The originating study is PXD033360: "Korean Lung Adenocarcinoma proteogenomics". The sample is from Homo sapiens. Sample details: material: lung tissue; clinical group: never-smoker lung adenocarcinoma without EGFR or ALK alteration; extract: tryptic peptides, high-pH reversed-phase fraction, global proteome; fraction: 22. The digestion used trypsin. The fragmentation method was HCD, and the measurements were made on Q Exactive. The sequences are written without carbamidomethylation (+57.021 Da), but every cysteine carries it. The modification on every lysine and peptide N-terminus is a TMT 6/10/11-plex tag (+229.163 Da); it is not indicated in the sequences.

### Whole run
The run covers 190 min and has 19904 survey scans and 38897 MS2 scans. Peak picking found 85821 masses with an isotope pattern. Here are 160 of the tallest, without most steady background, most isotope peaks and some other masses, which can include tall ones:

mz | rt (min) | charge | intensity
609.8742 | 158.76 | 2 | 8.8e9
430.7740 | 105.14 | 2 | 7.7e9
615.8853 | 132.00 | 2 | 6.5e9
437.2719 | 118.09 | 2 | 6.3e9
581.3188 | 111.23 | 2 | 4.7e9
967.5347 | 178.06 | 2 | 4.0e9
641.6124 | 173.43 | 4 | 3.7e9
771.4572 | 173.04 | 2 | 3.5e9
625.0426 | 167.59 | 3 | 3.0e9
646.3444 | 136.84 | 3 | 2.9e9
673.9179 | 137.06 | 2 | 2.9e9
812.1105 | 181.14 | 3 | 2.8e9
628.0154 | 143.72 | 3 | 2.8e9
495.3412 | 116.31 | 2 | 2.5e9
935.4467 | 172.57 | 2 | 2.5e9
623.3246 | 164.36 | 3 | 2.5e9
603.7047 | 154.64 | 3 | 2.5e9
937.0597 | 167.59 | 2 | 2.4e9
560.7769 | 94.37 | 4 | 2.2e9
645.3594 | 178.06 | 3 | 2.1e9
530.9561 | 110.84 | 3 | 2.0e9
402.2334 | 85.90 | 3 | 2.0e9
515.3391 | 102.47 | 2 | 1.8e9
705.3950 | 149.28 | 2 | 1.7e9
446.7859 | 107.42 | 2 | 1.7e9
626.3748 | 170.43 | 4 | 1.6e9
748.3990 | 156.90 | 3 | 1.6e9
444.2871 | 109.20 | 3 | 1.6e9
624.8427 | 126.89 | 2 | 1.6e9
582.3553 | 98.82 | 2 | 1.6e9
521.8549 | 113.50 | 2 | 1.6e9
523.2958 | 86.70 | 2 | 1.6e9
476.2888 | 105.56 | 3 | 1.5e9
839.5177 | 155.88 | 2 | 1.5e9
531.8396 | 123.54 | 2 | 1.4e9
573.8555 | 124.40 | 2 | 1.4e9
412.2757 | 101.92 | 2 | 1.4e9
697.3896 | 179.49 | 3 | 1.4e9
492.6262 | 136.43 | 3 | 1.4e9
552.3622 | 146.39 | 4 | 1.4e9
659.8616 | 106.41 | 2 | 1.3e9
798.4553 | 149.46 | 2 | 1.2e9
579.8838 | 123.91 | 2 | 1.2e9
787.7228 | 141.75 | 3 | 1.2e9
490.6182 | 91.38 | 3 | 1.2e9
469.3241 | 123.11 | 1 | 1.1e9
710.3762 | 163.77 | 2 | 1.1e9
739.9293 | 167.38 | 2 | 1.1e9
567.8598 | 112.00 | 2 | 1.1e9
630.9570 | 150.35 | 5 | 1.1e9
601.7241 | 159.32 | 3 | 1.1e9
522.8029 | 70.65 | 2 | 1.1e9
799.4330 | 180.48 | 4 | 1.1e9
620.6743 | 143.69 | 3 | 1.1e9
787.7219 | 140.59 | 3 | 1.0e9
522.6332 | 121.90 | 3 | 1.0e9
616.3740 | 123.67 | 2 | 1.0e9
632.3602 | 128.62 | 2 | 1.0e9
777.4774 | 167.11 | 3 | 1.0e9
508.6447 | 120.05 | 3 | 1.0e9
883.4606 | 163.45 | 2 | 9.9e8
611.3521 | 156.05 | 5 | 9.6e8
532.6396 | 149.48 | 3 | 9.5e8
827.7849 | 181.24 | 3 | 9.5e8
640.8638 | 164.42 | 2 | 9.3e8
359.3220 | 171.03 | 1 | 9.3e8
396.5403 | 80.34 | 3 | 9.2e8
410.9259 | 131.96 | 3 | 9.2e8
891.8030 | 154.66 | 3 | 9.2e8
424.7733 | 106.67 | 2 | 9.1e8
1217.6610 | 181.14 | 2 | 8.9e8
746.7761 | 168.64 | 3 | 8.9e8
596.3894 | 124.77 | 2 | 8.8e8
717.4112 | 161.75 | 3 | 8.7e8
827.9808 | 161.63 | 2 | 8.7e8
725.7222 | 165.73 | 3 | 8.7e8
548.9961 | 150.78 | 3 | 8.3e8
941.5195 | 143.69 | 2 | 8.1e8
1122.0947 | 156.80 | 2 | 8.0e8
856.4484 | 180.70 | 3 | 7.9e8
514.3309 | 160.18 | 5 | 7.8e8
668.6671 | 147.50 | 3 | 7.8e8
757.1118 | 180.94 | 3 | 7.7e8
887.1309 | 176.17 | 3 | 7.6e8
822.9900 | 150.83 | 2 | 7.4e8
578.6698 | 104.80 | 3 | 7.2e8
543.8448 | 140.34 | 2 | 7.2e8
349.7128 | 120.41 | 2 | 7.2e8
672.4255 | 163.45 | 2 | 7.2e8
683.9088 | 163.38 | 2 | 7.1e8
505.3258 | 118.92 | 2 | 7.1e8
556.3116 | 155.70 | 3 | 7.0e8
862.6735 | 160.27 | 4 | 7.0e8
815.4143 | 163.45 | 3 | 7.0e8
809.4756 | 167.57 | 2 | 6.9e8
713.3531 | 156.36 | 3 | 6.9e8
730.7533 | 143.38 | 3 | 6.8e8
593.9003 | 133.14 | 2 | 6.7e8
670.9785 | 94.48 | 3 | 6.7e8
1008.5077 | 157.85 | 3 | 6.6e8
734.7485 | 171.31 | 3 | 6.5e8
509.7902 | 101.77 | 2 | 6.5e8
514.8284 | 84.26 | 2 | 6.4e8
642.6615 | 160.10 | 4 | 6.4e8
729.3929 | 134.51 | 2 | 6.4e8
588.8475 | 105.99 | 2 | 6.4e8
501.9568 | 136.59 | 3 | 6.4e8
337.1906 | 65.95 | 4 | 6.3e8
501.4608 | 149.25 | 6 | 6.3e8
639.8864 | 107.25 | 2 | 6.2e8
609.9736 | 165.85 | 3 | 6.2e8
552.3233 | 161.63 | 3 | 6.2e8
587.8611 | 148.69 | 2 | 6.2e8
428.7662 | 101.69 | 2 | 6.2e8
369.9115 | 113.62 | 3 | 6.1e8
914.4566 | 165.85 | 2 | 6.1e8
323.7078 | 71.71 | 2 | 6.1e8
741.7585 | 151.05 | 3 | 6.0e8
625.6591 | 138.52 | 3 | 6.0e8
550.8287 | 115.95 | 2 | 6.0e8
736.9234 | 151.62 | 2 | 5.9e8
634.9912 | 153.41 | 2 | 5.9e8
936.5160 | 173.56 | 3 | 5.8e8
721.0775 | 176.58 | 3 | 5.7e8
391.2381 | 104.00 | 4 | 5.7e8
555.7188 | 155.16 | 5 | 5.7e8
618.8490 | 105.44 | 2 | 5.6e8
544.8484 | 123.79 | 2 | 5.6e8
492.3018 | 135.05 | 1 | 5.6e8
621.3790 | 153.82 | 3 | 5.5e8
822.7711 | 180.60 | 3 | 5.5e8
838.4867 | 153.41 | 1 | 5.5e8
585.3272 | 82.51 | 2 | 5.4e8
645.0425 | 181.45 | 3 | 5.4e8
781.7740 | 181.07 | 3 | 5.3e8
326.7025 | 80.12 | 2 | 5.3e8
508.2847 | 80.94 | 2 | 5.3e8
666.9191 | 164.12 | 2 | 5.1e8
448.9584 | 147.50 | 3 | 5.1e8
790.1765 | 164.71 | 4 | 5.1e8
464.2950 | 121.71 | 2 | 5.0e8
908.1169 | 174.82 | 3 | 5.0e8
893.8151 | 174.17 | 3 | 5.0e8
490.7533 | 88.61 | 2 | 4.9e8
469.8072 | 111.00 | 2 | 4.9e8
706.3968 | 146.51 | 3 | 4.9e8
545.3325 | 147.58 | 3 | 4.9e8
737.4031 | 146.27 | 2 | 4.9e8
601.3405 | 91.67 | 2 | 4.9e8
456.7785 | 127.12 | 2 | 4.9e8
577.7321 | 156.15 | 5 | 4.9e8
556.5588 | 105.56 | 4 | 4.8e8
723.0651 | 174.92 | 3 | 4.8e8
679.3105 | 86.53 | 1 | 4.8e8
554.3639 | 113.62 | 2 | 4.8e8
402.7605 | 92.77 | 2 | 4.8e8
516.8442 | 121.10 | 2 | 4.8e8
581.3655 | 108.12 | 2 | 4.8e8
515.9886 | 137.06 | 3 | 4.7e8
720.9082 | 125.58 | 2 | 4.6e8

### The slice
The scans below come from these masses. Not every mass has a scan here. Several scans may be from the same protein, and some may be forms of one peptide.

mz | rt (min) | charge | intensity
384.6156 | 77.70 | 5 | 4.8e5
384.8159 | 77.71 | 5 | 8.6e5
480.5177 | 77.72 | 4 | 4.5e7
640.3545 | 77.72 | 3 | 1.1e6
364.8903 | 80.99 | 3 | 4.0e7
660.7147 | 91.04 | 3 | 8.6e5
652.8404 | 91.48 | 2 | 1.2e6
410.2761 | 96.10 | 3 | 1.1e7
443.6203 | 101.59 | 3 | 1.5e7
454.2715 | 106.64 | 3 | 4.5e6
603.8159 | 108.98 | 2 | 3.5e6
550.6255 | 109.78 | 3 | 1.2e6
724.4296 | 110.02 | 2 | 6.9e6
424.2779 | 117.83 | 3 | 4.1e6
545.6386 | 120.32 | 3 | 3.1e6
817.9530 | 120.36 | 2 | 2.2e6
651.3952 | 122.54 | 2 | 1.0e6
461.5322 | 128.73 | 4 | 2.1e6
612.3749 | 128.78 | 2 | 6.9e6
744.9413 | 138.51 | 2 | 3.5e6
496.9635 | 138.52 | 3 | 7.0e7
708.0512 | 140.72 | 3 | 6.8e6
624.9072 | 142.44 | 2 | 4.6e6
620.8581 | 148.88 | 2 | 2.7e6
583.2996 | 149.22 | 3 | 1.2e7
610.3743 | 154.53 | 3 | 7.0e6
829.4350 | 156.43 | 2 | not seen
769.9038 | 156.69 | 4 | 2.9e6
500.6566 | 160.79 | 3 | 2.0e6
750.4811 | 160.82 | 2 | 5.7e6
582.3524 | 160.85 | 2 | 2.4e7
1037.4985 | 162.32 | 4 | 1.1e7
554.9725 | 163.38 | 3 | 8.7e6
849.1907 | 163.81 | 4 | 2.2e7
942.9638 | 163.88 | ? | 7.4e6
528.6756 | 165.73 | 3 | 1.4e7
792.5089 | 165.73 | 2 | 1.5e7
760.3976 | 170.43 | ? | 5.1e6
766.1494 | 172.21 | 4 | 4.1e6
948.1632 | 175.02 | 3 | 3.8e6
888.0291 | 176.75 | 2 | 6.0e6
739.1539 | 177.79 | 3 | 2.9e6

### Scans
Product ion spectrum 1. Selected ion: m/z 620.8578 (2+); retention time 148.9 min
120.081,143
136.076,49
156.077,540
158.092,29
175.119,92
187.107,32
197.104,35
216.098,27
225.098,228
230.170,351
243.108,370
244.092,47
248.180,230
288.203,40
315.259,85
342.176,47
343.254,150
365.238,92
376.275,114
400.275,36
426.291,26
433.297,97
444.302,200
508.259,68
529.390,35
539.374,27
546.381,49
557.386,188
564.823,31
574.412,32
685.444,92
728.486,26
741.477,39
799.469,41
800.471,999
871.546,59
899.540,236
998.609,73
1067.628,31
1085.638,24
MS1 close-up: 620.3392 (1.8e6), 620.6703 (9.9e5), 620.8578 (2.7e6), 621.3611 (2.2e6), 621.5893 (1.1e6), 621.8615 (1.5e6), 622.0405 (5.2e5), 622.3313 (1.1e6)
Assignment: ITLQDVVSH, probability 99%
Fragment ions:
156.077  y(1)
187.107  VS internal
216.098  QD-CO internal
225.098  y(2)-H2O
230.170  whole tag
243.108  y(2)
244.092  QD internal
315.259  a(1)
342.176  y(3)
343.254  b(1)
426.291  b(2)-H2O
444.302  b(2)
529.390  a(3)
539.374  b(3)-H2O
557.386  b(3)
685.444  b(4)
800.471  b(5)
871.546  a(6)
899.540  b(6)
998.609  b(7)
1067.628  b(8)-H2O
1085.638  b(8)

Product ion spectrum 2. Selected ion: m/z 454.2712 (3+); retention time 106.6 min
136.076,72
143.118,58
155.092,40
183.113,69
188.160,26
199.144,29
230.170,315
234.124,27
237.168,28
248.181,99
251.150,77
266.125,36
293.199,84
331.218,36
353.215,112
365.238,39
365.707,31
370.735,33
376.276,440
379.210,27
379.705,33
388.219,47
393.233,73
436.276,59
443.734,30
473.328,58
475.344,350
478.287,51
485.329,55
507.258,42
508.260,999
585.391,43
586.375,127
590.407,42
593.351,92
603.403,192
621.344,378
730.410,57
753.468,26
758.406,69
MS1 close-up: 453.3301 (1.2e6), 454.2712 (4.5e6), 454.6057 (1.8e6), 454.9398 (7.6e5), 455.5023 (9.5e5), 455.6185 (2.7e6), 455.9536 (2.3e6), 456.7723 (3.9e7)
Assignment: YDLHQVK, probability 99%
Fragment ions:
136.076  imm Y
230.170  whole tag
251.150  LH internal
266.125  HQ internal
365.238  a(1)
370.735  y(4) 2+
376.276  y(1)
379.210  LHQ internal
379.705  b(4) 2+
393.233  b(1)
443.734  b(5) 2+
475.344  y(2)
508.260  b(2)
585.391  y(3)-H2O
586.375  y(3)-NH3
593.351  a(3)
603.403  y(3)
621.344  b(3)
730.410  a(4)
758.406  b(4)

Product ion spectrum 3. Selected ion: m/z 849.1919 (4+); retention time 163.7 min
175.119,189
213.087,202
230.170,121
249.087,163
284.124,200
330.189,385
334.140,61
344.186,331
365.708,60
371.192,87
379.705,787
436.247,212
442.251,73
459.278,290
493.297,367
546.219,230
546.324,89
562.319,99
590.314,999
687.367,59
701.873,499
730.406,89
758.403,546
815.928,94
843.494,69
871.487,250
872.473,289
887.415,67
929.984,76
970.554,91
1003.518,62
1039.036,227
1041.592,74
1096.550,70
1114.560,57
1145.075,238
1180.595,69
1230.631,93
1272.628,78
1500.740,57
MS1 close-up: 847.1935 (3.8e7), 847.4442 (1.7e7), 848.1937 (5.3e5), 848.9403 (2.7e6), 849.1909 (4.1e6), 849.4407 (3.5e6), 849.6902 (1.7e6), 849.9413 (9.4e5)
Assignment: YM(ox)NPAIVAPDAFDIIDLSAGGQLTTDQRR, probability 90%
Fragment ions:
175.119  y(1)
213.087  PD internal
230.170  whole tag
284.124  APD internal
334.140  DAF internal
442.251  y(3)-NH3
459.278  y(3)
546.219  PDAFD internal
590.314  b(3)-CH4SO
687.367  b(4)-CH4SO
701.873  y(13) 2+
758.403  b(5)-CH4SO
815.928  y(15) 2+
871.487  b(6)-CH4SO
872.473  y(16) 2+
929.984  y(17) 2+
970.554  b(7)-CH4SO
1003.518  y(18) 2+
1039.036  y(19) 2+
1041.592  b(8)-CH4SO
1096.550  y(20) 2+
1114.560  y(10)-NH3
1145.075  y(21) 2+
1180.595  y(22) 2+
1272.628  y(12)-NH3
1500.740  y(14)-NH3

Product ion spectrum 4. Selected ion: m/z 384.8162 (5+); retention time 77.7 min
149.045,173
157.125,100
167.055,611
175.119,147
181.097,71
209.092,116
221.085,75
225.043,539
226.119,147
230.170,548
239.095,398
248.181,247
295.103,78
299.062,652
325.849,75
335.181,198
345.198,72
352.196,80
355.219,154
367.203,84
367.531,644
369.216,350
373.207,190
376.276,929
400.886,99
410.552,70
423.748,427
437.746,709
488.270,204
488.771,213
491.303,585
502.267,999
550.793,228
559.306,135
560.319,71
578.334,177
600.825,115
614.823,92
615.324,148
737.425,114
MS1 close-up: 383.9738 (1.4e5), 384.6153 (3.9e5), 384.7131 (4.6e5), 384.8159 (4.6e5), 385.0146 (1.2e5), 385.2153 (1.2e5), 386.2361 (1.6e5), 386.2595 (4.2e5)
Assignment: DRVHHEPQLSDK as its M+1 isotope, probability 99%
Fragment ions:
226.119  PQ internal
230.170  whole tag
335.181  b(6) 3+
345.198  b(1)
367.531  b(7) 3+
369.216  b(4) 2+
376.276  y(1)
437.746  b(5) 2+
491.303  y(2)
502.267  b(6) 2+
550.793  b(7) 2+
560.319  y(3)-H2O
578.334  y(3)
614.823  b(8) 2+
615.324  b(8) 2+ M+1
737.425  b(4)

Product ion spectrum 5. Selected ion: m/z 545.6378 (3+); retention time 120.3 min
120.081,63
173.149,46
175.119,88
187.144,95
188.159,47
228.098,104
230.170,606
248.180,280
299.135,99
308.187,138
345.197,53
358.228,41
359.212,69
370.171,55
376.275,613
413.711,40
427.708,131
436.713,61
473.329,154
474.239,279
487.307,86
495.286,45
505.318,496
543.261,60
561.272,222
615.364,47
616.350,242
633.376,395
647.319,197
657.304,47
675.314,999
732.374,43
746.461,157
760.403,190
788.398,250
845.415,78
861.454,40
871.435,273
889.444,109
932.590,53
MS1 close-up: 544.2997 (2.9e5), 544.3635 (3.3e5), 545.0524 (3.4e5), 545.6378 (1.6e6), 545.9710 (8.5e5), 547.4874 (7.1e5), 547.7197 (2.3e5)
Assignment: EDSNLTLQEK, probability 99%
Fragment ions:
230.170  whole tag
308.187  y(3)-H2O 2+
359.212  b(1)
376.275  y(1)
474.239  b(2)
487.307  y(2)-H2O
505.318  y(2)
543.261  b(3)-H2O
561.272  b(3)
615.364  y(3)-H2O
616.350  y(3)-NH3
633.376  y(3)
647.319  a(4)
657.304  b(4)-H2O
675.314  b(4)
746.461  y(4)
760.403  a(5)
788.398  b(5)
861.454  a(6)
871.435  b(6)-H2O
889.444  b(6)

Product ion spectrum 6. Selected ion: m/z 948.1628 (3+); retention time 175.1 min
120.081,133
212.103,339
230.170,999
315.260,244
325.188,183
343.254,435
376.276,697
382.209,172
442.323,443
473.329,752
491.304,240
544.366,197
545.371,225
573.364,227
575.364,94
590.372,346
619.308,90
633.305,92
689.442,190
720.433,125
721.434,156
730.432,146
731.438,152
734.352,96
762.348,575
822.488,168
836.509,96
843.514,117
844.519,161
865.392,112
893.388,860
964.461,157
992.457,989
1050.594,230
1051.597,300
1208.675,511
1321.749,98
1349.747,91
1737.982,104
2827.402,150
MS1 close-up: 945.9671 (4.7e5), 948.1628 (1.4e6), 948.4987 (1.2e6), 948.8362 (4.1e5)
Assignment: DSSNEMVPNLGFIPTSSFVVDK as its M+1 isotope, probability 98%
Fragment ions:
120.081  imm F
212.103  PN internal
230.170  whole tag
325.188  PNL internal
376.276  y(1)
382.209  PNLG internal
491.304  y(2)
590.372  y(3)
619.308  PTSSFV internal
633.305  b(4)
689.442  y(4)
734.352  a(5)
762.348  b(5)
836.509  y(5)
865.392  a(6)
893.388  b(6)
964.461  a(7)
992.457  b(7)
1208.675  y(9)
1321.749  y(10)

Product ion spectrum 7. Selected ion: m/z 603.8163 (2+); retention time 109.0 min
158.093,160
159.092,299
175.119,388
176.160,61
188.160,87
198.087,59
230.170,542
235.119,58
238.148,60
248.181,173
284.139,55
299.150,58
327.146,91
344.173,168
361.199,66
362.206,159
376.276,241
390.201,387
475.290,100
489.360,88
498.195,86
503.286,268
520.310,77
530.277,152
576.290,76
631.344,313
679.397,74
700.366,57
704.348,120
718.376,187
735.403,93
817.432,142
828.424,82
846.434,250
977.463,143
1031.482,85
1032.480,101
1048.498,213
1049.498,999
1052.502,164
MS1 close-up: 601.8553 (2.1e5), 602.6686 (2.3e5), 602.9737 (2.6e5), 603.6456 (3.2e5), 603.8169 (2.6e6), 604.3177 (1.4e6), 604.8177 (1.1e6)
Assignment: CIQSQWR, probability 99%
Fragment ions:
158.093  y(1)-NH3
159.092  imm W
175.119  y(1)
230.170  whole tag
344.173  y(2)-NH3
361.199  y(2)
362.206  a(1)
390.201  b(1)
475.290  a(2)
503.286  b(2)
576.290  y(4)
631.344  b(3)
700.366  b(4)-H2O
704.348  y(5)
718.376  b(4)
817.432  y(6)
828.424  b(5)-H2O
846.434  b(5)

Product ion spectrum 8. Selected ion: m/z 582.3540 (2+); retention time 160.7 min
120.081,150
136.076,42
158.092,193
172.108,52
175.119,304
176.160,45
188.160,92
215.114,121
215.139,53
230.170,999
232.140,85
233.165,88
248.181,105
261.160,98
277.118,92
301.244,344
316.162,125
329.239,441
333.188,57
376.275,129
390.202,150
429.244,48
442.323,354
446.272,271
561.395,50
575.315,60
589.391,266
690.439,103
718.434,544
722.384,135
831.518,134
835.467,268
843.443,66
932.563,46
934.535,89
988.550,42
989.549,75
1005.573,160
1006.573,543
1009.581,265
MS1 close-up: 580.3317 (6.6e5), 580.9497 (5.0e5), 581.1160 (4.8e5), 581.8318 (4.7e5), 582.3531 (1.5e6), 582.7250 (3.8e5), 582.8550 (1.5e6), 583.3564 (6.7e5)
Assignment: VLFELTGR, probability 99%
Fragment ions:
120.081  imm F
158.092  y(1)-NH3
175.119  y(1)
215.114  y(2)-NH3
215.139  LT internal
230.170  whole tag
232.140  y(2)
233.165  LF-CO internal
261.160  LF internal
277.118  FE internal
301.244  a(1)
316.162  y(3)-NH3
329.239  b(1)
333.188  y(3)
390.202  LFE internal
429.244  y(4)-NH3
442.323  b(2)
446.272  y(4)
561.395  a(3)
575.315  y(5)
589.391  b(3)
690.439  a(4)
718.434  b(4)
722.384  y(6)
831.518  b(5)
835.467  y(7)
932.563  b(6)

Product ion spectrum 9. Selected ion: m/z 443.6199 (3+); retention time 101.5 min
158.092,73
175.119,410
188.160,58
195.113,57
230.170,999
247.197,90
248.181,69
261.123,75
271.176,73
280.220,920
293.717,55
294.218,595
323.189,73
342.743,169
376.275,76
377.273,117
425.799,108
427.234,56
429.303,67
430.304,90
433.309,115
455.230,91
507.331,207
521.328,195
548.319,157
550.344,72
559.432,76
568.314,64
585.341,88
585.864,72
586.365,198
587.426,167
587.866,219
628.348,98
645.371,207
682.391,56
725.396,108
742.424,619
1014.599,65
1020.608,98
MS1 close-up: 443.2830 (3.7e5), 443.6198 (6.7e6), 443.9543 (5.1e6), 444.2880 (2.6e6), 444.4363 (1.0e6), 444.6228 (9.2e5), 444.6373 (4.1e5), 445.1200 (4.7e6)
Assignment: KPPPYLR, probability 99%
Fragment ions:
158.092  y(1)-NH3
175.119  y(1)
195.113  PP internal
230.170  whole tag
261.123  PY internal
271.176  y(2)-NH3
294.218  b(1) 2+
323.189  y(5) 2+
342.743  b(2) 2+
455.230  PPPY internal
521.328  b(5) 2+
548.319  y(4)
559.432  a(1)
568.314  PPPYL internal
587.426  b(1)
628.348  y(5)-NH3
645.371  y(5)
725.396  y(6)-NH3
742.424  y(6)

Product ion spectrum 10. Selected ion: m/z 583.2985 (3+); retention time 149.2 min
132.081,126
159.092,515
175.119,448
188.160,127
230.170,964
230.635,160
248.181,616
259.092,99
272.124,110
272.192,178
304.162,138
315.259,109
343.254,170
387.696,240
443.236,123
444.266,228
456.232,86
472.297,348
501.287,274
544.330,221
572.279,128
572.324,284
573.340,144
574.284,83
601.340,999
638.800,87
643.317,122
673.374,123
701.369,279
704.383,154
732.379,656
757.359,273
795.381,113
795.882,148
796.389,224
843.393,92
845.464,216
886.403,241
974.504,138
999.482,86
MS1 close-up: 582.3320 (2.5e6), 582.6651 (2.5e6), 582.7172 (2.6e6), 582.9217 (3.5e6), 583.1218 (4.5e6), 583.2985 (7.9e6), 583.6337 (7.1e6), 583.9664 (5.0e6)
Assignment: IEEMLENAERER, probability 99%
Fragment ions:
175.119  y(1)
230.170  whole tag
230.635  y(3) 2+
259.092  EE internal
304.162  y(2)
315.259  a(1)
343.254  b(1)
387.696  y(6) 2+
443.236  y(3)-NH3
472.297  b(2)
572.279  y(4)-NH3
573.340  a(3)
574.284  y(9) 2+
601.340  b(3)
638.800  y(10) 2+
643.317  y(5)-NH3
704.383  a(4)
732.379  b(4)
757.359  y(6)-NH3
845.464  b(5)
886.403  y(7)-NH3
974.504  b(6)
999.482  y(8)-NH3

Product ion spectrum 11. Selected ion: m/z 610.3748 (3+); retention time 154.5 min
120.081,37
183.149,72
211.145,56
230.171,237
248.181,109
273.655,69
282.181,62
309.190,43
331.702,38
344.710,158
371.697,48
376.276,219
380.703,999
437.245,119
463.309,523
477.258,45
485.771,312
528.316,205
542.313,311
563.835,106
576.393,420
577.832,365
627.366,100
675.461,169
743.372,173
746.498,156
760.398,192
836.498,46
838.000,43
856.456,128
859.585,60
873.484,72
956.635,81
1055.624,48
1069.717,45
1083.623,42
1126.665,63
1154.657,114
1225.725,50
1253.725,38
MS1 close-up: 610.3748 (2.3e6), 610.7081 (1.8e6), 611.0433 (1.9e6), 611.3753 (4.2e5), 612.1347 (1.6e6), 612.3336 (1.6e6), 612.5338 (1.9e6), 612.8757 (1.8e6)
Assignment: CRVDLPLAVLSK, probability 99%
Fragment ions:
183.149  LP-CO internal
211.145  LP internal
230.171  whole tag
273.655  b(2) 2+
282.181  PLA internal
371.697  b(4)-H2O 2+
376.276  y(1)
380.703  b(4) 2+
437.245  b(5) 2+
463.309  y(2)
477.258  b(6)-NH3 2+
485.771  b(6) 2+
542.313  b(7) 2+
576.393  y(3)
577.832  b(8) 2+
627.366  b(9) 2+
675.461  y(4)
743.372  b(4)-NH3
746.498  y(5)
760.398  b(4)
856.456  b(5)-NH3
859.585  y(6)
873.484  b(5)
956.635  y(7)
1055.624  a(7)
1069.717  y(8)
1083.623  b(7)
1126.665  a(8)
1154.657  b(8)
1225.725  a(9)
1253.725  b(9)

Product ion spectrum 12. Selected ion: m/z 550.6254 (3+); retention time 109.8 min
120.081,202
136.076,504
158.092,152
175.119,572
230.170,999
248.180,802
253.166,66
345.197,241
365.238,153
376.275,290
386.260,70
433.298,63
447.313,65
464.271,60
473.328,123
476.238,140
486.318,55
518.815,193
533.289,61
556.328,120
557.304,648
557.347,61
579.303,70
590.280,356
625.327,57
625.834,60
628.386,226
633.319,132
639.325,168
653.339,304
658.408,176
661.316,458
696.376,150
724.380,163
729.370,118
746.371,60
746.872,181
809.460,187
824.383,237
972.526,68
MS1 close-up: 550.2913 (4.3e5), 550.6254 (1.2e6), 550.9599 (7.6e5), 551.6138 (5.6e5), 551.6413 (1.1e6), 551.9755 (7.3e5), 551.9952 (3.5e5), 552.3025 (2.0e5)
Assignment: DMNAYIRPSPTR, probability 99%
Fragment ions:
136.076  imm Y
158.092  y(1)-NH3
175.119  y(1)
230.170  whole tag
345.197  b(1)
476.238  b(2)
557.304  y(5)
579.303  y(10)-NH3 2+
590.280  b(3)
633.319  a(4)
639.325  b(9) 2+
653.339  y(11) 2+
661.316  b(4)
696.376  y(6)-NH3
729.370  b(11)-H2O 2+
809.460  y(7)-NH3
824.383  b(5)
972.526  y(8)-NH3

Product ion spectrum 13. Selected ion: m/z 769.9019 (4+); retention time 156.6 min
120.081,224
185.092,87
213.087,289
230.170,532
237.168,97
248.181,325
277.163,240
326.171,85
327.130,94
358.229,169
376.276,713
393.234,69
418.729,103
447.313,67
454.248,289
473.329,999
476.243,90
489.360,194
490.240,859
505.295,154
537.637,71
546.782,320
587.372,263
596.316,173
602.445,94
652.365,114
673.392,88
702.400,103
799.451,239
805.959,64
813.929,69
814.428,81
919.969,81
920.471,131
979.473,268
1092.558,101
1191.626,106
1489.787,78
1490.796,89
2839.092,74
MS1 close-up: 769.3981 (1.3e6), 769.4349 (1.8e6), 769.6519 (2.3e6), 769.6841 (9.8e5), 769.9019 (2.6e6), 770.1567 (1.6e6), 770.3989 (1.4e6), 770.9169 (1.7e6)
Assignment: QFFM(ox)EDIVLANHPDIFNPDNPK as its M+1 isotope, probability 80% / QFFMEDIVLANHP(ox)DIFNPDNPK as its M+1 isotope, probability 5%
Fragment ions for the leading candidate:
120.081  imm F
230.170  whole tag
237.168  y(2) 2+
326.171  PDI internal
327.130  NPD internal
358.229  b(1)
376.276  y(1)
473.329  y(2)
505.295  b(2)
587.372  y(3)
652.365  b(3)
702.400  y(4)
799.451  y(5)
979.473  b(6)-CH4SO
1092.558  b(7)-CH4SO
1191.626  b(8)-CH4SO
1489.787  b(11)-CH4SO
1490.796  b(11)-CH4SO M+1

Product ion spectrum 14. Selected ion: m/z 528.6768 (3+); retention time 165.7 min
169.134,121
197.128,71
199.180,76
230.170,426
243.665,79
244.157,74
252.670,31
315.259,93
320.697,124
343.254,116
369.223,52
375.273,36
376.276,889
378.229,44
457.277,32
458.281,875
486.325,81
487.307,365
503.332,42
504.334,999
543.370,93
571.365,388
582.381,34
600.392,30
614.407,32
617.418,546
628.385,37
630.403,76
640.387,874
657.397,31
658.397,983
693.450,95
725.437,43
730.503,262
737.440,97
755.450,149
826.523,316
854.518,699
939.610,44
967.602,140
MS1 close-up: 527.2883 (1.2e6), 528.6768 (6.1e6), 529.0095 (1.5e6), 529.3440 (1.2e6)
Assignment: IDISPVLLQK, probability 99%
Fragment ions:
169.134  PV-CO internal
197.128  PV internal
230.170  whole tag
244.157  y(2)-NH3 2+
252.670  y(2) 2+
315.259  a(1)
343.254  b(1)
376.276  y(1)
458.281  b(2)
486.325  y(2)-H2O
487.307  y(2)-NH3
504.334  y(2)
543.370  a(3)
571.365  b(3)
600.392  y(3)-NH3
617.418  y(3)
630.403  a(4)
640.387  b(4)-H2O
658.397  b(4)
730.503  y(4)
737.440  b(5)-H2O
755.450  b(5)
826.523  a(6)
854.518  b(6)
939.610  a(7)
967.602  b(7)

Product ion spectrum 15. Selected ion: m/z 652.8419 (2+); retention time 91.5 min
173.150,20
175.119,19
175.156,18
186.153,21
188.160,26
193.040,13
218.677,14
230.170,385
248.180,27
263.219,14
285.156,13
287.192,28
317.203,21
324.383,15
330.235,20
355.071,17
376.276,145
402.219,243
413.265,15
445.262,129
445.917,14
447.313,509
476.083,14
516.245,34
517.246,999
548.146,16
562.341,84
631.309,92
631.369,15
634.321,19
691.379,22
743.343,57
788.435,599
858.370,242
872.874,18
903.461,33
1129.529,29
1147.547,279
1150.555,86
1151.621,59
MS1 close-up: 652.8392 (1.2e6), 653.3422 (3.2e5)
Assignment: GDDPEDAK, probability 99%
Fragment ions:
230.170  whole tag
287.192  b(1)
376.276  y(1)
402.219  b(2)
447.313  y(2)
517.246  b(3)
562.341  y(3)
691.379  y(4)
743.343  b(5)
788.435  y(5)
858.370  b(6)
903.461  y(6)

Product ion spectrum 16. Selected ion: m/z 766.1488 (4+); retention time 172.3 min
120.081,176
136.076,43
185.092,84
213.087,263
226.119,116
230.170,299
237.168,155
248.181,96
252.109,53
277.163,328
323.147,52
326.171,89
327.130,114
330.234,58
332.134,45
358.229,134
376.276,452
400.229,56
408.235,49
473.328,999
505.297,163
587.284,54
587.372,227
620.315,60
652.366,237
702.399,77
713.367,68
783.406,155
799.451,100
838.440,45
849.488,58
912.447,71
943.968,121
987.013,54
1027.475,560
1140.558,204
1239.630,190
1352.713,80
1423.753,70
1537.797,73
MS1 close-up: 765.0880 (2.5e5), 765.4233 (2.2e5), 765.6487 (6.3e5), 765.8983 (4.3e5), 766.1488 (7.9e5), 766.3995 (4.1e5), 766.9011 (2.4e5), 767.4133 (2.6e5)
Assignment: QFFMEDIVLANHPDIFNPDNPK as its M+2 isotope, probability 98%
Fragment ions:
120.081  imm F
185.092  PD-CO internal
213.087  PD internal
230.170  whole tag
237.168  y(2) 2+
252.109  NH internal
323.147  ANH internal
326.171  PDI internal
327.130  NPD internal
330.234  a(1)
358.229  b(1)
376.276  y(1)
400.229  y(5) 2+
473.328  y(2)
505.297  b(2)
587.284  PDIFN internal
587.372  y(3)
652.366  b(3)
702.399  y(4)
783.406  b(4)
799.451  y(5)
912.447  b(5)
943.968  b(14) 2+
1027.475  b(6)
1140.558  b(7)
1239.630  b(8)
1352.713  b(9)
1423.753  b(10)
1537.797  b(11)

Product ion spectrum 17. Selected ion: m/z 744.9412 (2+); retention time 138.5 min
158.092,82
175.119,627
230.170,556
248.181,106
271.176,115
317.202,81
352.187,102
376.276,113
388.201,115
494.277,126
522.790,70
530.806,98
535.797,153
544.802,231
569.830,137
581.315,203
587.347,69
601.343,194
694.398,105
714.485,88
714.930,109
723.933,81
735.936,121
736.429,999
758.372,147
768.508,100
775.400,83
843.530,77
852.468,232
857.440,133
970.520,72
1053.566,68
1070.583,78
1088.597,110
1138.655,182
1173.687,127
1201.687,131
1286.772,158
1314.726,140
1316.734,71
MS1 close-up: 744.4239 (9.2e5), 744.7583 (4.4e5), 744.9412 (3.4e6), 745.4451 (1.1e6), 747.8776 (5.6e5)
Assignment: MREEVITLIR, probability 99%
Fragment ions:
158.092  y(1)-NH3
175.119  y(1)
230.170  whole tag
271.176  y(2)-NH3
494.277  b(6) 2+
535.797  b(7)-H2O 2+
544.802  b(7) 2+
601.343  b(8) 2+
714.485  y(6)
735.936  prec-H2O 2+
736.429  prec-NH3 2+
758.372  b(4)-NH3
775.400  b(4)
843.530  y(7)
857.440  b(5)-NH3
970.520  b(6)-NH3
1070.583  b(7)-H2O
1088.597  b(7)
1173.687  a(8)
1201.687  b(8)

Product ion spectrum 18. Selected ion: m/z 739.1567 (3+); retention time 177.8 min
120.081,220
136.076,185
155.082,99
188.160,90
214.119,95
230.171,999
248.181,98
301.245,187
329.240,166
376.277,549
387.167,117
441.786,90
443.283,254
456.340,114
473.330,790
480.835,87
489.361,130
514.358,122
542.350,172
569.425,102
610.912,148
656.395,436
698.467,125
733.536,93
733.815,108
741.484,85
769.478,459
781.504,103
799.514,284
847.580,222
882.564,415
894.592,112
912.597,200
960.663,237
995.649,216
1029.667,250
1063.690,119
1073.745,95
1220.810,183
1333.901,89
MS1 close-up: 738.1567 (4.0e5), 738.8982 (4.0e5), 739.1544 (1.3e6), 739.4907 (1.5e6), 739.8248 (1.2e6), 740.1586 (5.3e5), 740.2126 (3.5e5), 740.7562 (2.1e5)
Assignment: VNVNLLIFLLNKK, probability 99%
Fragment ions:
120.081  imm F
214.119  NV internal
230.171  whole tag
301.245  a(1)
329.240  b(1)
376.277  y(1)
443.283  b(2)
480.835  y(4) 2+
514.358  a(3)
542.350  b(3)
610.912  y(6) 2+
656.395  b(4)
733.536  y(2)
741.484  a(5)
769.478  b(5)
847.580  y(3)
882.564  b(6)
960.663  y(4)
995.649  b(7)
1073.745  y(5)
1220.810  y(6)
1333.901  y(7)

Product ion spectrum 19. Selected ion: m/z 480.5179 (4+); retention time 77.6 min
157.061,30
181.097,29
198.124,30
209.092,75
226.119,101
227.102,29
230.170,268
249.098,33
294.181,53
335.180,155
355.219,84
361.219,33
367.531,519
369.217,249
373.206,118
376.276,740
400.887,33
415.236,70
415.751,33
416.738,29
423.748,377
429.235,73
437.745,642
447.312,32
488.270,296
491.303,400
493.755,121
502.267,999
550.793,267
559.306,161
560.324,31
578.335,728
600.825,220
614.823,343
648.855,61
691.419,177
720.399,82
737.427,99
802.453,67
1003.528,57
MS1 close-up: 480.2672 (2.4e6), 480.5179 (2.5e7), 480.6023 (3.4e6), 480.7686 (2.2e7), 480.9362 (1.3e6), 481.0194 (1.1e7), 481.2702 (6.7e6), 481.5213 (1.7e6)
Assignment: DRVHHEPQLSDK, probability 99%
Fragment ions:
198.124  PQ-CO internal
209.092  EP-H2O internal
226.119  PQ internal
227.102  EP internal
230.170  whole tag
335.180  b(6) 3+
367.531  b(7) 3+
369.217  b(4) 2+
376.276  y(1)
429.235  b(5)-NH3 2+
437.745  b(5) 2+
491.303  y(2)
493.755  b(6)-NH3 2+
502.267  b(6) 2+
550.793  b(7) 2+
560.324  y(3)-H2O
578.335  y(3)
614.823  b(8) 2+
691.419  y(4)
720.399  b(4)-NH3
737.427  b(4)
802.453  y(5)-NH3
1003.528  b(6)

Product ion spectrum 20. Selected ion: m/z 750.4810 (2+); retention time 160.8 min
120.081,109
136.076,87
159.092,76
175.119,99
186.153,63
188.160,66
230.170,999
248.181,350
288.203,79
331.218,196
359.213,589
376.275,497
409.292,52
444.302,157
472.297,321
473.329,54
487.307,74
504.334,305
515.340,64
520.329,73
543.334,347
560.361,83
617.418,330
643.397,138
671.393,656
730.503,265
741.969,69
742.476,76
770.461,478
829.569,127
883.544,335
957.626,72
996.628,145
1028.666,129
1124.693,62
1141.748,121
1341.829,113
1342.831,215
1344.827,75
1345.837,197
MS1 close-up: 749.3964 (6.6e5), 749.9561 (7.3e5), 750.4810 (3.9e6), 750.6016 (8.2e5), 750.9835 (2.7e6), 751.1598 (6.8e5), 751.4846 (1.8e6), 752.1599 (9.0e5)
Assignment: ELAQVLLQK, probability 99%
Fragment ions:
230.170  whole tag
331.218  a(1)
359.213  b(1)
376.275  y(1)
444.302  a(2)
472.297  b(2)
487.307  y(2)-NH3
504.334  y(2)
515.340  a(3)
543.334  b(3)
617.418  y(3)
643.397  a(4)
671.393  b(4)
730.503  y(4)
741.969  prec-NH3 2+
742.476  prec-NH3 2+ M+1
770.461  b(5)
829.569  y(5)
883.544  b(6)
957.626  y(6)
996.628  b(7)
1028.666  y(7)
1124.693  b(8)
1141.748  y(8)

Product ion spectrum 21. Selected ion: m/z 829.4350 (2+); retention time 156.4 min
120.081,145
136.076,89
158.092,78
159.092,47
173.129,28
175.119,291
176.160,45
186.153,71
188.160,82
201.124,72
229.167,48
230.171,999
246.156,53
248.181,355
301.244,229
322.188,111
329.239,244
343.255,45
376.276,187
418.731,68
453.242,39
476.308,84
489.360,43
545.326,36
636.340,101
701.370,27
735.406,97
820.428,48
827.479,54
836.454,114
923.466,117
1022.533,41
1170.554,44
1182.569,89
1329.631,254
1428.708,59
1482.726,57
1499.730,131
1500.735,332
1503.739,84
Assignment: VFCVTSCSLSLR, probability 99%
Fragment ions:
120.081  imm F
158.092  y(1)-NH3
175.119  y(1)
230.171  whole tag
301.244  a(1)
329.239  b(1)
476.308  b(2)
636.340  b(3)
735.406  b(4)
820.428  prec-H2O 2+
836.454  b(5)
923.466  y(8)
1022.533  y(9)
1170.554  b(8)
1182.569  y(10)
1329.631  y(11)

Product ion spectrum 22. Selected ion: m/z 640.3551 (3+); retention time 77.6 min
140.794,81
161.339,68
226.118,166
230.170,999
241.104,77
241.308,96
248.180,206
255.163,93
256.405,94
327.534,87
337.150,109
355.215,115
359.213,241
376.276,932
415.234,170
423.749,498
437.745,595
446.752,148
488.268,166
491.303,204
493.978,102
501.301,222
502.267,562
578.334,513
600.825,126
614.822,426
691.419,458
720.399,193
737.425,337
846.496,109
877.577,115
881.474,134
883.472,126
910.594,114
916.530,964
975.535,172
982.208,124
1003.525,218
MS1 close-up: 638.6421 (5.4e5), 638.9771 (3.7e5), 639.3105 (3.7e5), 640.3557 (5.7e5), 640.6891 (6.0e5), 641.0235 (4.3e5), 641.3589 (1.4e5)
Same neutral mass as scan 19, in a different charge state and at about the same time. Shared peaks include that scan's b(5) 2+, b(6), b(6) 2+, b(8) 2+, y(1), y(2), y(3) and y(4).
Assignment: DRVHHEPQLSDK, probability 99%
Fragment ions:
226.118  PQ internal
230.170  whole tag
376.276  y(1)
437.745  b(5) 2+
491.303  y(2)
501.301  b(2)
502.267  b(6) 2+
578.334  y(3)
614.822  b(8) 2+
691.419  y(4)
720.399  b(4)-NH3
737.425  b(4)
916.530  y(6)
975.535  a(6)
1003.525  b(6)

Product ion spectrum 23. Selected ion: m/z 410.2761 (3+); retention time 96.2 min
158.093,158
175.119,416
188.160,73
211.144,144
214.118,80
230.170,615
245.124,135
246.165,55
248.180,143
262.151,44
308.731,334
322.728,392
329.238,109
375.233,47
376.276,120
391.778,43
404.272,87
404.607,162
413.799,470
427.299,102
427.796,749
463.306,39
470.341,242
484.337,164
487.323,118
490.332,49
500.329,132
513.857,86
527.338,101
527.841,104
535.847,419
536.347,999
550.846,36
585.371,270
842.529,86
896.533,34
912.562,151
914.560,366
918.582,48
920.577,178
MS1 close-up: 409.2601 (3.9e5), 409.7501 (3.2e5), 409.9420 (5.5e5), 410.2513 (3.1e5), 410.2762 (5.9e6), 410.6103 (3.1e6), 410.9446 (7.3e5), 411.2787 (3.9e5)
Assignment: GKPLISR, probability 65%
Fragment ions:
158.093  y(1)-NH3
175.119  y(1)
230.170  whole tag
245.124  y(2)-NH3
262.151  y(2)
322.728  b(2) 2+
375.233  y(3)
404.272  prec-H2O 3+
427.796  b(4) 2+
463.306  y(6)-NH3 2+
484.337  b(5) 2+
585.371  y(5)

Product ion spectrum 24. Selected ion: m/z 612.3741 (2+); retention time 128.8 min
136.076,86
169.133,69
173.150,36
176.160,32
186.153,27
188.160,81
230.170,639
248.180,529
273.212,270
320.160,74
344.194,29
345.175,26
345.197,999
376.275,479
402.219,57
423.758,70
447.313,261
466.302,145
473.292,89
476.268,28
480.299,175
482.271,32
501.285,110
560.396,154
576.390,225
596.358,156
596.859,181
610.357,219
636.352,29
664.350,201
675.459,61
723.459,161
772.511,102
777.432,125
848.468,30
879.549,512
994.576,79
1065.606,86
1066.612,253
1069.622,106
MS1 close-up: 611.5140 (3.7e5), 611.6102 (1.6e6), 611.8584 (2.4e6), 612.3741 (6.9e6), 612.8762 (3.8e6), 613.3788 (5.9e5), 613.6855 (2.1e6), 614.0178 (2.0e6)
Assignment: N(deam)GVYLAK, probability 99%
Fragment ions:
136.076  imm Y
230.170  whole tag
320.160  GVY internal
345.197  b(1)
376.275  y(1)
402.219  b(2)
447.313  y(2)
473.292  a(3)
501.285  b(3)
560.396  y(3)
636.352  a(4)
664.350  b(4)
723.459  y(4)
777.432  b(5)
848.468  b(6)
879.549  y(6)

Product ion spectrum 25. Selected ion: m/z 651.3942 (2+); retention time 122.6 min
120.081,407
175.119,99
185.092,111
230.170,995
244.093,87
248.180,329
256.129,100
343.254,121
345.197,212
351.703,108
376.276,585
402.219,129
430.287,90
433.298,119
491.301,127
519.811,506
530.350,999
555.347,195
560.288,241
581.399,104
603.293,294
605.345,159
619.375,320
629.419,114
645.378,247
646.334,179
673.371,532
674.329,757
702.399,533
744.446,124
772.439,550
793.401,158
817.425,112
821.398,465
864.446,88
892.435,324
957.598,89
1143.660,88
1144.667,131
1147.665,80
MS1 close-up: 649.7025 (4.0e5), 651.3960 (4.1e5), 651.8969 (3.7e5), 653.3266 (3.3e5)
Assignment: DTGGLVPGK, probability 98%
Fragment ions:
230.170  whole tag
345.197  b(1)
376.276  y(1)
433.298  y(2)
530.350  y(3)
560.288  b(4)
629.419  y(4)
645.378  a(5)
673.371  b(5)
744.446  a(6)
772.439  b(6)
957.598  y(8)

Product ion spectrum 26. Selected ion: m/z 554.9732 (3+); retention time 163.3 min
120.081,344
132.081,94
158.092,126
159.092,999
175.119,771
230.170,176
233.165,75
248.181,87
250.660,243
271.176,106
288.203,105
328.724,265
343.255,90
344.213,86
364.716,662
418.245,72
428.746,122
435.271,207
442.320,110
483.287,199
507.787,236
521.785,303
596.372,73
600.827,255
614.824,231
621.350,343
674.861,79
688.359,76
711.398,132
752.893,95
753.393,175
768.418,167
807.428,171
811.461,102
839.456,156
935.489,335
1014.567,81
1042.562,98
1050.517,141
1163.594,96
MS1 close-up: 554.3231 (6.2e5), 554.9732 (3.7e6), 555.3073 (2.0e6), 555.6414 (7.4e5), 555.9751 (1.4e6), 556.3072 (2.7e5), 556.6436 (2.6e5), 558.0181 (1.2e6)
Assignment: GGRLDGAWWFLR, probability 99%
Fragment ions:
120.081  imm F
158.092  y(1)-NH3
159.092  imm W
175.119  y(1)
230.170  whole tag
250.660  b(3) 2+
271.176  y(2)-NH3
288.203  y(2)
344.213  b(2)
364.716  b(5) 2+
418.245  y(3)-NH3
428.746  b(7) 2+
435.271  y(3)
483.287  b(3)-NH3
521.785  b(8) 2+
596.372  b(4)-NH3
614.824  b(9) 2+
621.350  y(4)
688.359  b(10) 2+
711.398  b(5)-NH3
768.418  b(6)-NH3
807.428  y(5)
839.456  b(7)-NH3
935.489  y(7)
1014.567  a(8)
1042.562  b(8)
1050.517  y(8)
1163.594  y(9)

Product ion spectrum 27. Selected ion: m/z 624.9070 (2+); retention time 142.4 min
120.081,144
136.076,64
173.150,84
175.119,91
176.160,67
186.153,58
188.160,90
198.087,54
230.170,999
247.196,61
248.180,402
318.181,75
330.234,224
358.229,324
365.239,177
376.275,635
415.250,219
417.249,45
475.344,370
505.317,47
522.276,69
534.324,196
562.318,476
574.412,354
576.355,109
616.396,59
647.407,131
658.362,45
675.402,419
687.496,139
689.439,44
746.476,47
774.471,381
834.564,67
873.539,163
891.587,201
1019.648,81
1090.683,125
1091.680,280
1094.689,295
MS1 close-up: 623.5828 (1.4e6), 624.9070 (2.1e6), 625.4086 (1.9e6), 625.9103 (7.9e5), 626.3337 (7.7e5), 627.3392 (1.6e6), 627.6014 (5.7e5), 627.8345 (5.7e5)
Assignment: QGFIVVK, probability 99%
Fragment ions:
120.081  imm F
230.170  whole tag
318.181  GFI internal
330.234  a(1)
358.229  b(1)
376.275  y(1)
415.250  b(2)
417.249  GFIV internal
475.344  y(2)
534.324  a(3)
562.318  b(3)
574.412  y(3)
616.396  prec-NH3 2+
647.407  a(4)
675.402  b(4)
687.496  y(4)
746.476  a(5)
774.471  b(5)
834.564  y(5)
873.539  b(6)
891.587  y(6)

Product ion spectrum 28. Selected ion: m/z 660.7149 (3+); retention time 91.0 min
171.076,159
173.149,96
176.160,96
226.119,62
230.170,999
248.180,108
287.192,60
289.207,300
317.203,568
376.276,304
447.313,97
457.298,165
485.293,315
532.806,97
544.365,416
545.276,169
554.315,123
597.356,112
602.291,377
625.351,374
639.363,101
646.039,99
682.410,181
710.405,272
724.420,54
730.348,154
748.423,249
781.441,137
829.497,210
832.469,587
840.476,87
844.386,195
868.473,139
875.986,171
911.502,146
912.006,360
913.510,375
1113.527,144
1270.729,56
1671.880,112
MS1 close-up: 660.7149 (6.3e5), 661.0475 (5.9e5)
Assignment: SPAPGAPTRSPSTPAK, probability 99%
Fragment ions:
226.119  APG internal
230.170  whole tag
289.207  a(1)
317.203  b(1)
376.276  y(1)
447.313  y(2)
457.298  a(3)
485.293  b(3)
532.806  b(9) 2+
544.365  y(3)
639.363  b(5)
682.410  a(6)
710.405  b(6)
748.423  y(13) 2+
829.497  y(6)
832.469  y(15) 2+
1270.729  y(10)

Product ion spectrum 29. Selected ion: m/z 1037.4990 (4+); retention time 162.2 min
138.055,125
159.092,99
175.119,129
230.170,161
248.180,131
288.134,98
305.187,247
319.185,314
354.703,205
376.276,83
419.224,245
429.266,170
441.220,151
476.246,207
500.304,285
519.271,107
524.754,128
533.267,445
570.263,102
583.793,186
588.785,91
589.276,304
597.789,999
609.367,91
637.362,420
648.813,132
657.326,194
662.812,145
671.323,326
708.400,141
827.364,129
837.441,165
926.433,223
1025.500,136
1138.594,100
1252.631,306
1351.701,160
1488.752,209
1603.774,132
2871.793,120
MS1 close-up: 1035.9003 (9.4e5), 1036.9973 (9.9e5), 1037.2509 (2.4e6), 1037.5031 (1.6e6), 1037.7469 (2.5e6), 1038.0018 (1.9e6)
Assignment: AQAHAENNEFITWNDIQACVDHVNLVVQEEHER as its M+2 isotope, probability 90% / AQAHAENNEFITWN(deam)DIQACVDHVNLVVQEEHER as its M+1 isotope, probability 5%
Fragment ions for the leading candidate:
159.092  imm W
175.119  y(1)
230.170  whole tag
288.134  TW internal
319.185  b(4) 2+
354.703  b(5) 2+
419.224  b(6) 2+
429.266  b(2)
441.220  y(3)
476.246  b(7) 2+
500.304  b(3)
524.754  b(8)-NH3 2+
533.267  b(8) 2+
570.263  y(4)
588.785  b(9)-H2O 2+
589.276  b(9)-NH3 2+
597.789  b(9) 2+
609.367  a(4)
637.362  b(4)
662.812  b(10)-NH3 2+
671.323  b(10) 2+
708.400  b(5)
827.364  y(6)
837.441  b(6)
926.433  y(7)
1025.500  y(8)
1138.594  y(9)
1252.631  y(10)
1351.701  y(11)
1488.752  y(12)
1603.774  y(13)

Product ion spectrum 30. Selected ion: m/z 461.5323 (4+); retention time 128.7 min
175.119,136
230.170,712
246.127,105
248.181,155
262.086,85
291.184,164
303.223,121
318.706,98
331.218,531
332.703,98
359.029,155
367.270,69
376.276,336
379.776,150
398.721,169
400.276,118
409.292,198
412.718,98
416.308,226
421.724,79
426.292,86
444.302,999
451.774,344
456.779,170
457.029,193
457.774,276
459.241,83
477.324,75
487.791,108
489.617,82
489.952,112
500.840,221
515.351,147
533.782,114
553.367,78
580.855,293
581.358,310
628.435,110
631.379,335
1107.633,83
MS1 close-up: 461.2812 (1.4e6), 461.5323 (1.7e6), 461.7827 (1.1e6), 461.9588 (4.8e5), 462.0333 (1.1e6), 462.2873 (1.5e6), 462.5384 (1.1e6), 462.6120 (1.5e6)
Assignment: TLHTCLELLRK as its M+1 isotope, probability 99%
Fragment ions:
230.170  whole tag
262.086  TC internal
291.184  b(3) 2+
303.223  a(1)
331.218  b(1)
332.703  b(4)-H2O 2+
376.276  y(1)
379.776  y(4) 2+
412.718  b(5)-H2O 2+
416.308  a(2)
421.724  b(5) 2+
426.292  b(2)-H2O
444.302  b(2)
456.779  prec-H2O 4+
457.029  prec-NH3 4+
489.617  b(10) 3+
489.952  b(10) 3+ M+1
500.840  y(6) 2+
515.351  y(2)-NH3
533.782  b(7)-H2O 2+
553.367  a(3)
580.855  y(7) 2+
581.358  b(3)
628.435  y(3)-NH3
631.379  y(8) 2+

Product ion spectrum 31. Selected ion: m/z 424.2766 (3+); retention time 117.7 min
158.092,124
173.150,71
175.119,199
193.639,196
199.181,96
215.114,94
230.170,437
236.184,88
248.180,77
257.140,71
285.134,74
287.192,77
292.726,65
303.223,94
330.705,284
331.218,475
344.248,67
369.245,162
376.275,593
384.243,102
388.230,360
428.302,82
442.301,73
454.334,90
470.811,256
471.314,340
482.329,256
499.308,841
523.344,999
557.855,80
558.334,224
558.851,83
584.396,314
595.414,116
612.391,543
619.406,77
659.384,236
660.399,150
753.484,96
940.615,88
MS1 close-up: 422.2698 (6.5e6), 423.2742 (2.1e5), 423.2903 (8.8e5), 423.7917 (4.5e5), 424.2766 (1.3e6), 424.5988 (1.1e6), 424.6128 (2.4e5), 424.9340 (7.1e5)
Assignment: RLITGLGVGR, probability 99%
Fragment ions:
158.092  y(1)-NH3
175.119  y(1)
193.639  b(1) 2+
215.114  y(2)-NH3
230.170  whole tag
388.230  y(4)
442.301  b(6) 2+
470.811  b(7) 2+
482.329  b(2)-NH3
558.334  y(6)
595.414  b(3)-NH3
659.384  y(7)
753.484  b(5)-NH3
940.615  b(7)

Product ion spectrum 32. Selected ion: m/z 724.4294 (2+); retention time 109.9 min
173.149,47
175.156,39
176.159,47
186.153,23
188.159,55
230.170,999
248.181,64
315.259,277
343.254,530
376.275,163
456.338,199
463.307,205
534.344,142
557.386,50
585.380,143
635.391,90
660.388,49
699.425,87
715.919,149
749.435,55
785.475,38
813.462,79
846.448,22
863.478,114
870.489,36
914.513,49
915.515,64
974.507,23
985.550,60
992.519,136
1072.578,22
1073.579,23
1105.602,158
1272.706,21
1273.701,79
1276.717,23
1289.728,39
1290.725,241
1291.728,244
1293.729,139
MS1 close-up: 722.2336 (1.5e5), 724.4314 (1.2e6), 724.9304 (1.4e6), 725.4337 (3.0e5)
Assignment: IIENNTASK, probability 99%
Fragment ions:
230.170  whole tag
315.259  a(1)
343.254  b(1)
376.275  y(1)
456.338  b(2)
463.307  y(2)
534.344  y(3)
557.386  a(3)
585.380  b(3)
635.391  y(4)
699.425  b(4)
715.919  prec-NH3 2+
749.435  y(5)
785.475  a(5)
813.462  b(5)
846.448  y(6)-NH3
863.478  y(6)
914.513  b(6)
974.507  y(7)-H2O
985.550  b(7)
992.519  y(7)
1072.578  b(8)
1073.579  b(8) M+1
1105.602  y(8)

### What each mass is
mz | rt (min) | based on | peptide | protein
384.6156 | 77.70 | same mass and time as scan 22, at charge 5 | DRVHHEPQLSDK | CALU
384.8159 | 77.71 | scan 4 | DRVHHEPQLSDK as its M+1 isotope | CALU
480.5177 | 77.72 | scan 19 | DRVHHEPQLSDK | CALU
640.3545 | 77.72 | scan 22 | DRVHHEPQLSDK | CALU
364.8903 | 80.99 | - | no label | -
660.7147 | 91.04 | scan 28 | SPAPGAPTRSPSTPAK | MYBBP1A
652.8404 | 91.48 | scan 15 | GDDPEDAK | DDX60 (or a close relative)
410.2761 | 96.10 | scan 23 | GKPLISR (uncertain) | AP1M2, if the peptide is right
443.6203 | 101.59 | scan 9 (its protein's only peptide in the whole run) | KPPPYLR | UBE2L6 (rests on one peptide)
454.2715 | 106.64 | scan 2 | YDLHQVK | MYBBP1A
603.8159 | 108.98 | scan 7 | CIQSQWR | IQGAP1
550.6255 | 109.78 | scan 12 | DMNAYIRPSPTR | MMAA
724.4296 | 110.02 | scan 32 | IIENNTASK | DDX60
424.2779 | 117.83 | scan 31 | RLITGLGVGR | MYBBP1A
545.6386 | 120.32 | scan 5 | EDSNLTLQEK | IQGAP1
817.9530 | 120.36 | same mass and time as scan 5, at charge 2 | EDSNLTLQEK | IQGAP1
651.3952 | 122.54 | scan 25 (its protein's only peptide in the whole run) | DTGGLVPGK | HEATR5A (rests on one peptide)
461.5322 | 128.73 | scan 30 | TLHTCLELLRK as its M+1 isotope | MRE11
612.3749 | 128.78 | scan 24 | N(deam)GVYLAK | IQGAP1 (or a close relative)
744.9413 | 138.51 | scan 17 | MREEVITLIR | IQGAP1
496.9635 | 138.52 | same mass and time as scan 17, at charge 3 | MREEVITLIR | IQGAP1
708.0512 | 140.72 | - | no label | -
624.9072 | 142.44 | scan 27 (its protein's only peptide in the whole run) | QGFIVVK | EDC4 (rests on one peptide)
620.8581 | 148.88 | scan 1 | ITLQDVVSH | IQGAP1
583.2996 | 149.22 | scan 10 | IEEMLENAERER | MRE11
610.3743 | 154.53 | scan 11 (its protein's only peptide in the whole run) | CRVDLPLAVLSK | DCTPP1 (rests on one peptide)
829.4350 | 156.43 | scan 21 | VFCVTSCSLSLR | DDX60
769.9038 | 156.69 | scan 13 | QFFM(ox)EDIVLANHPDIFNPDNPK as its M+1 isotope (site uncertain) | MRE11
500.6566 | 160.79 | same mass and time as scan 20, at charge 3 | ELAQVLLQK | MMAA
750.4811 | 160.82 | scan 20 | ELAQVLLQK | MMAA
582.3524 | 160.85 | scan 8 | VLFELTGR | AP1M2
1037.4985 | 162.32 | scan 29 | AQAHAENNEFITWNDIQACVDHVNLVVQEEHER as its M+2 isotope | IQGAP1
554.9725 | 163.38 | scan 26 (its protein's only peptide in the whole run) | GGRLDGAWWFLR | TINAGL1 (rests on one peptide)
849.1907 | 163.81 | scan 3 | YM(ox)NPAIVAPDAFDIIDLSAGGQLTTDQRR | IQGAP1
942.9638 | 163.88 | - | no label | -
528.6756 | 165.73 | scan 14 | IDISPVLLQK | MRE11
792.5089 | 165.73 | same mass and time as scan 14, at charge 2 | IDISPVLLQK | MRE11
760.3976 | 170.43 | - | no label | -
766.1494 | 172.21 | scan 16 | QFFMEDIVLANHPDIFNPDNPK as its M+2 isotope | MRE11
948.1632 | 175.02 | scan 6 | DSSNEMVPNLGFIPTSSFVVDK as its M+1 isotope | DDX60
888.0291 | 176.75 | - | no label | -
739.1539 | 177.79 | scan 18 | VNVNLLIFLLNKK | IQGAP1 (or a close relative)

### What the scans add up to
- Scans 1, 3, 5, 7, 17, 18, 24 and 29: 8 peptides of Ras GTPase-activating-like protein IQGAP1 (IQGAP1, P46940). These scans cover residues 74-80, 506-538, 781-787, 892-901, 925-933, 1195-1223, 1446-1455 and 1641-1653 of its 1657 residues. 2 of the peptides could also come from a close relative.
- Scans 2, 28 and 31: 3 peptides of Myb-binding protein 1A (MYBBP1A, Q9BQG0). These scans cover residues 76-85, 119-125 and 1232-1247 of its 1328 residues.
- Scans 6, 15, 21 and 32: 4 peptides of Probable ATP-dependent RNA helicase DDX60 (DDX60, Q8IY21). These scans cover residues 262-273, 447-468, 944-952 and 1379-1386 of its 1712 residues. 1 of the peptides could also come from a close relative.
- Scans 10, 13, 14, 16 and 30: 4 peptides of Double-strand break repair protein MRE11 (MRE11, P49959). These scans cover residues 71-81, 162-171, 306-327 and 340-351 of its 708 residues.
- Scans 12 and 20: 2 peptides of Methylmalonic aciduria type A protein, mitochondrial (MMAA, Q8IVH4). These scans cover residues 117-125 and 203-214 of its 418 residues.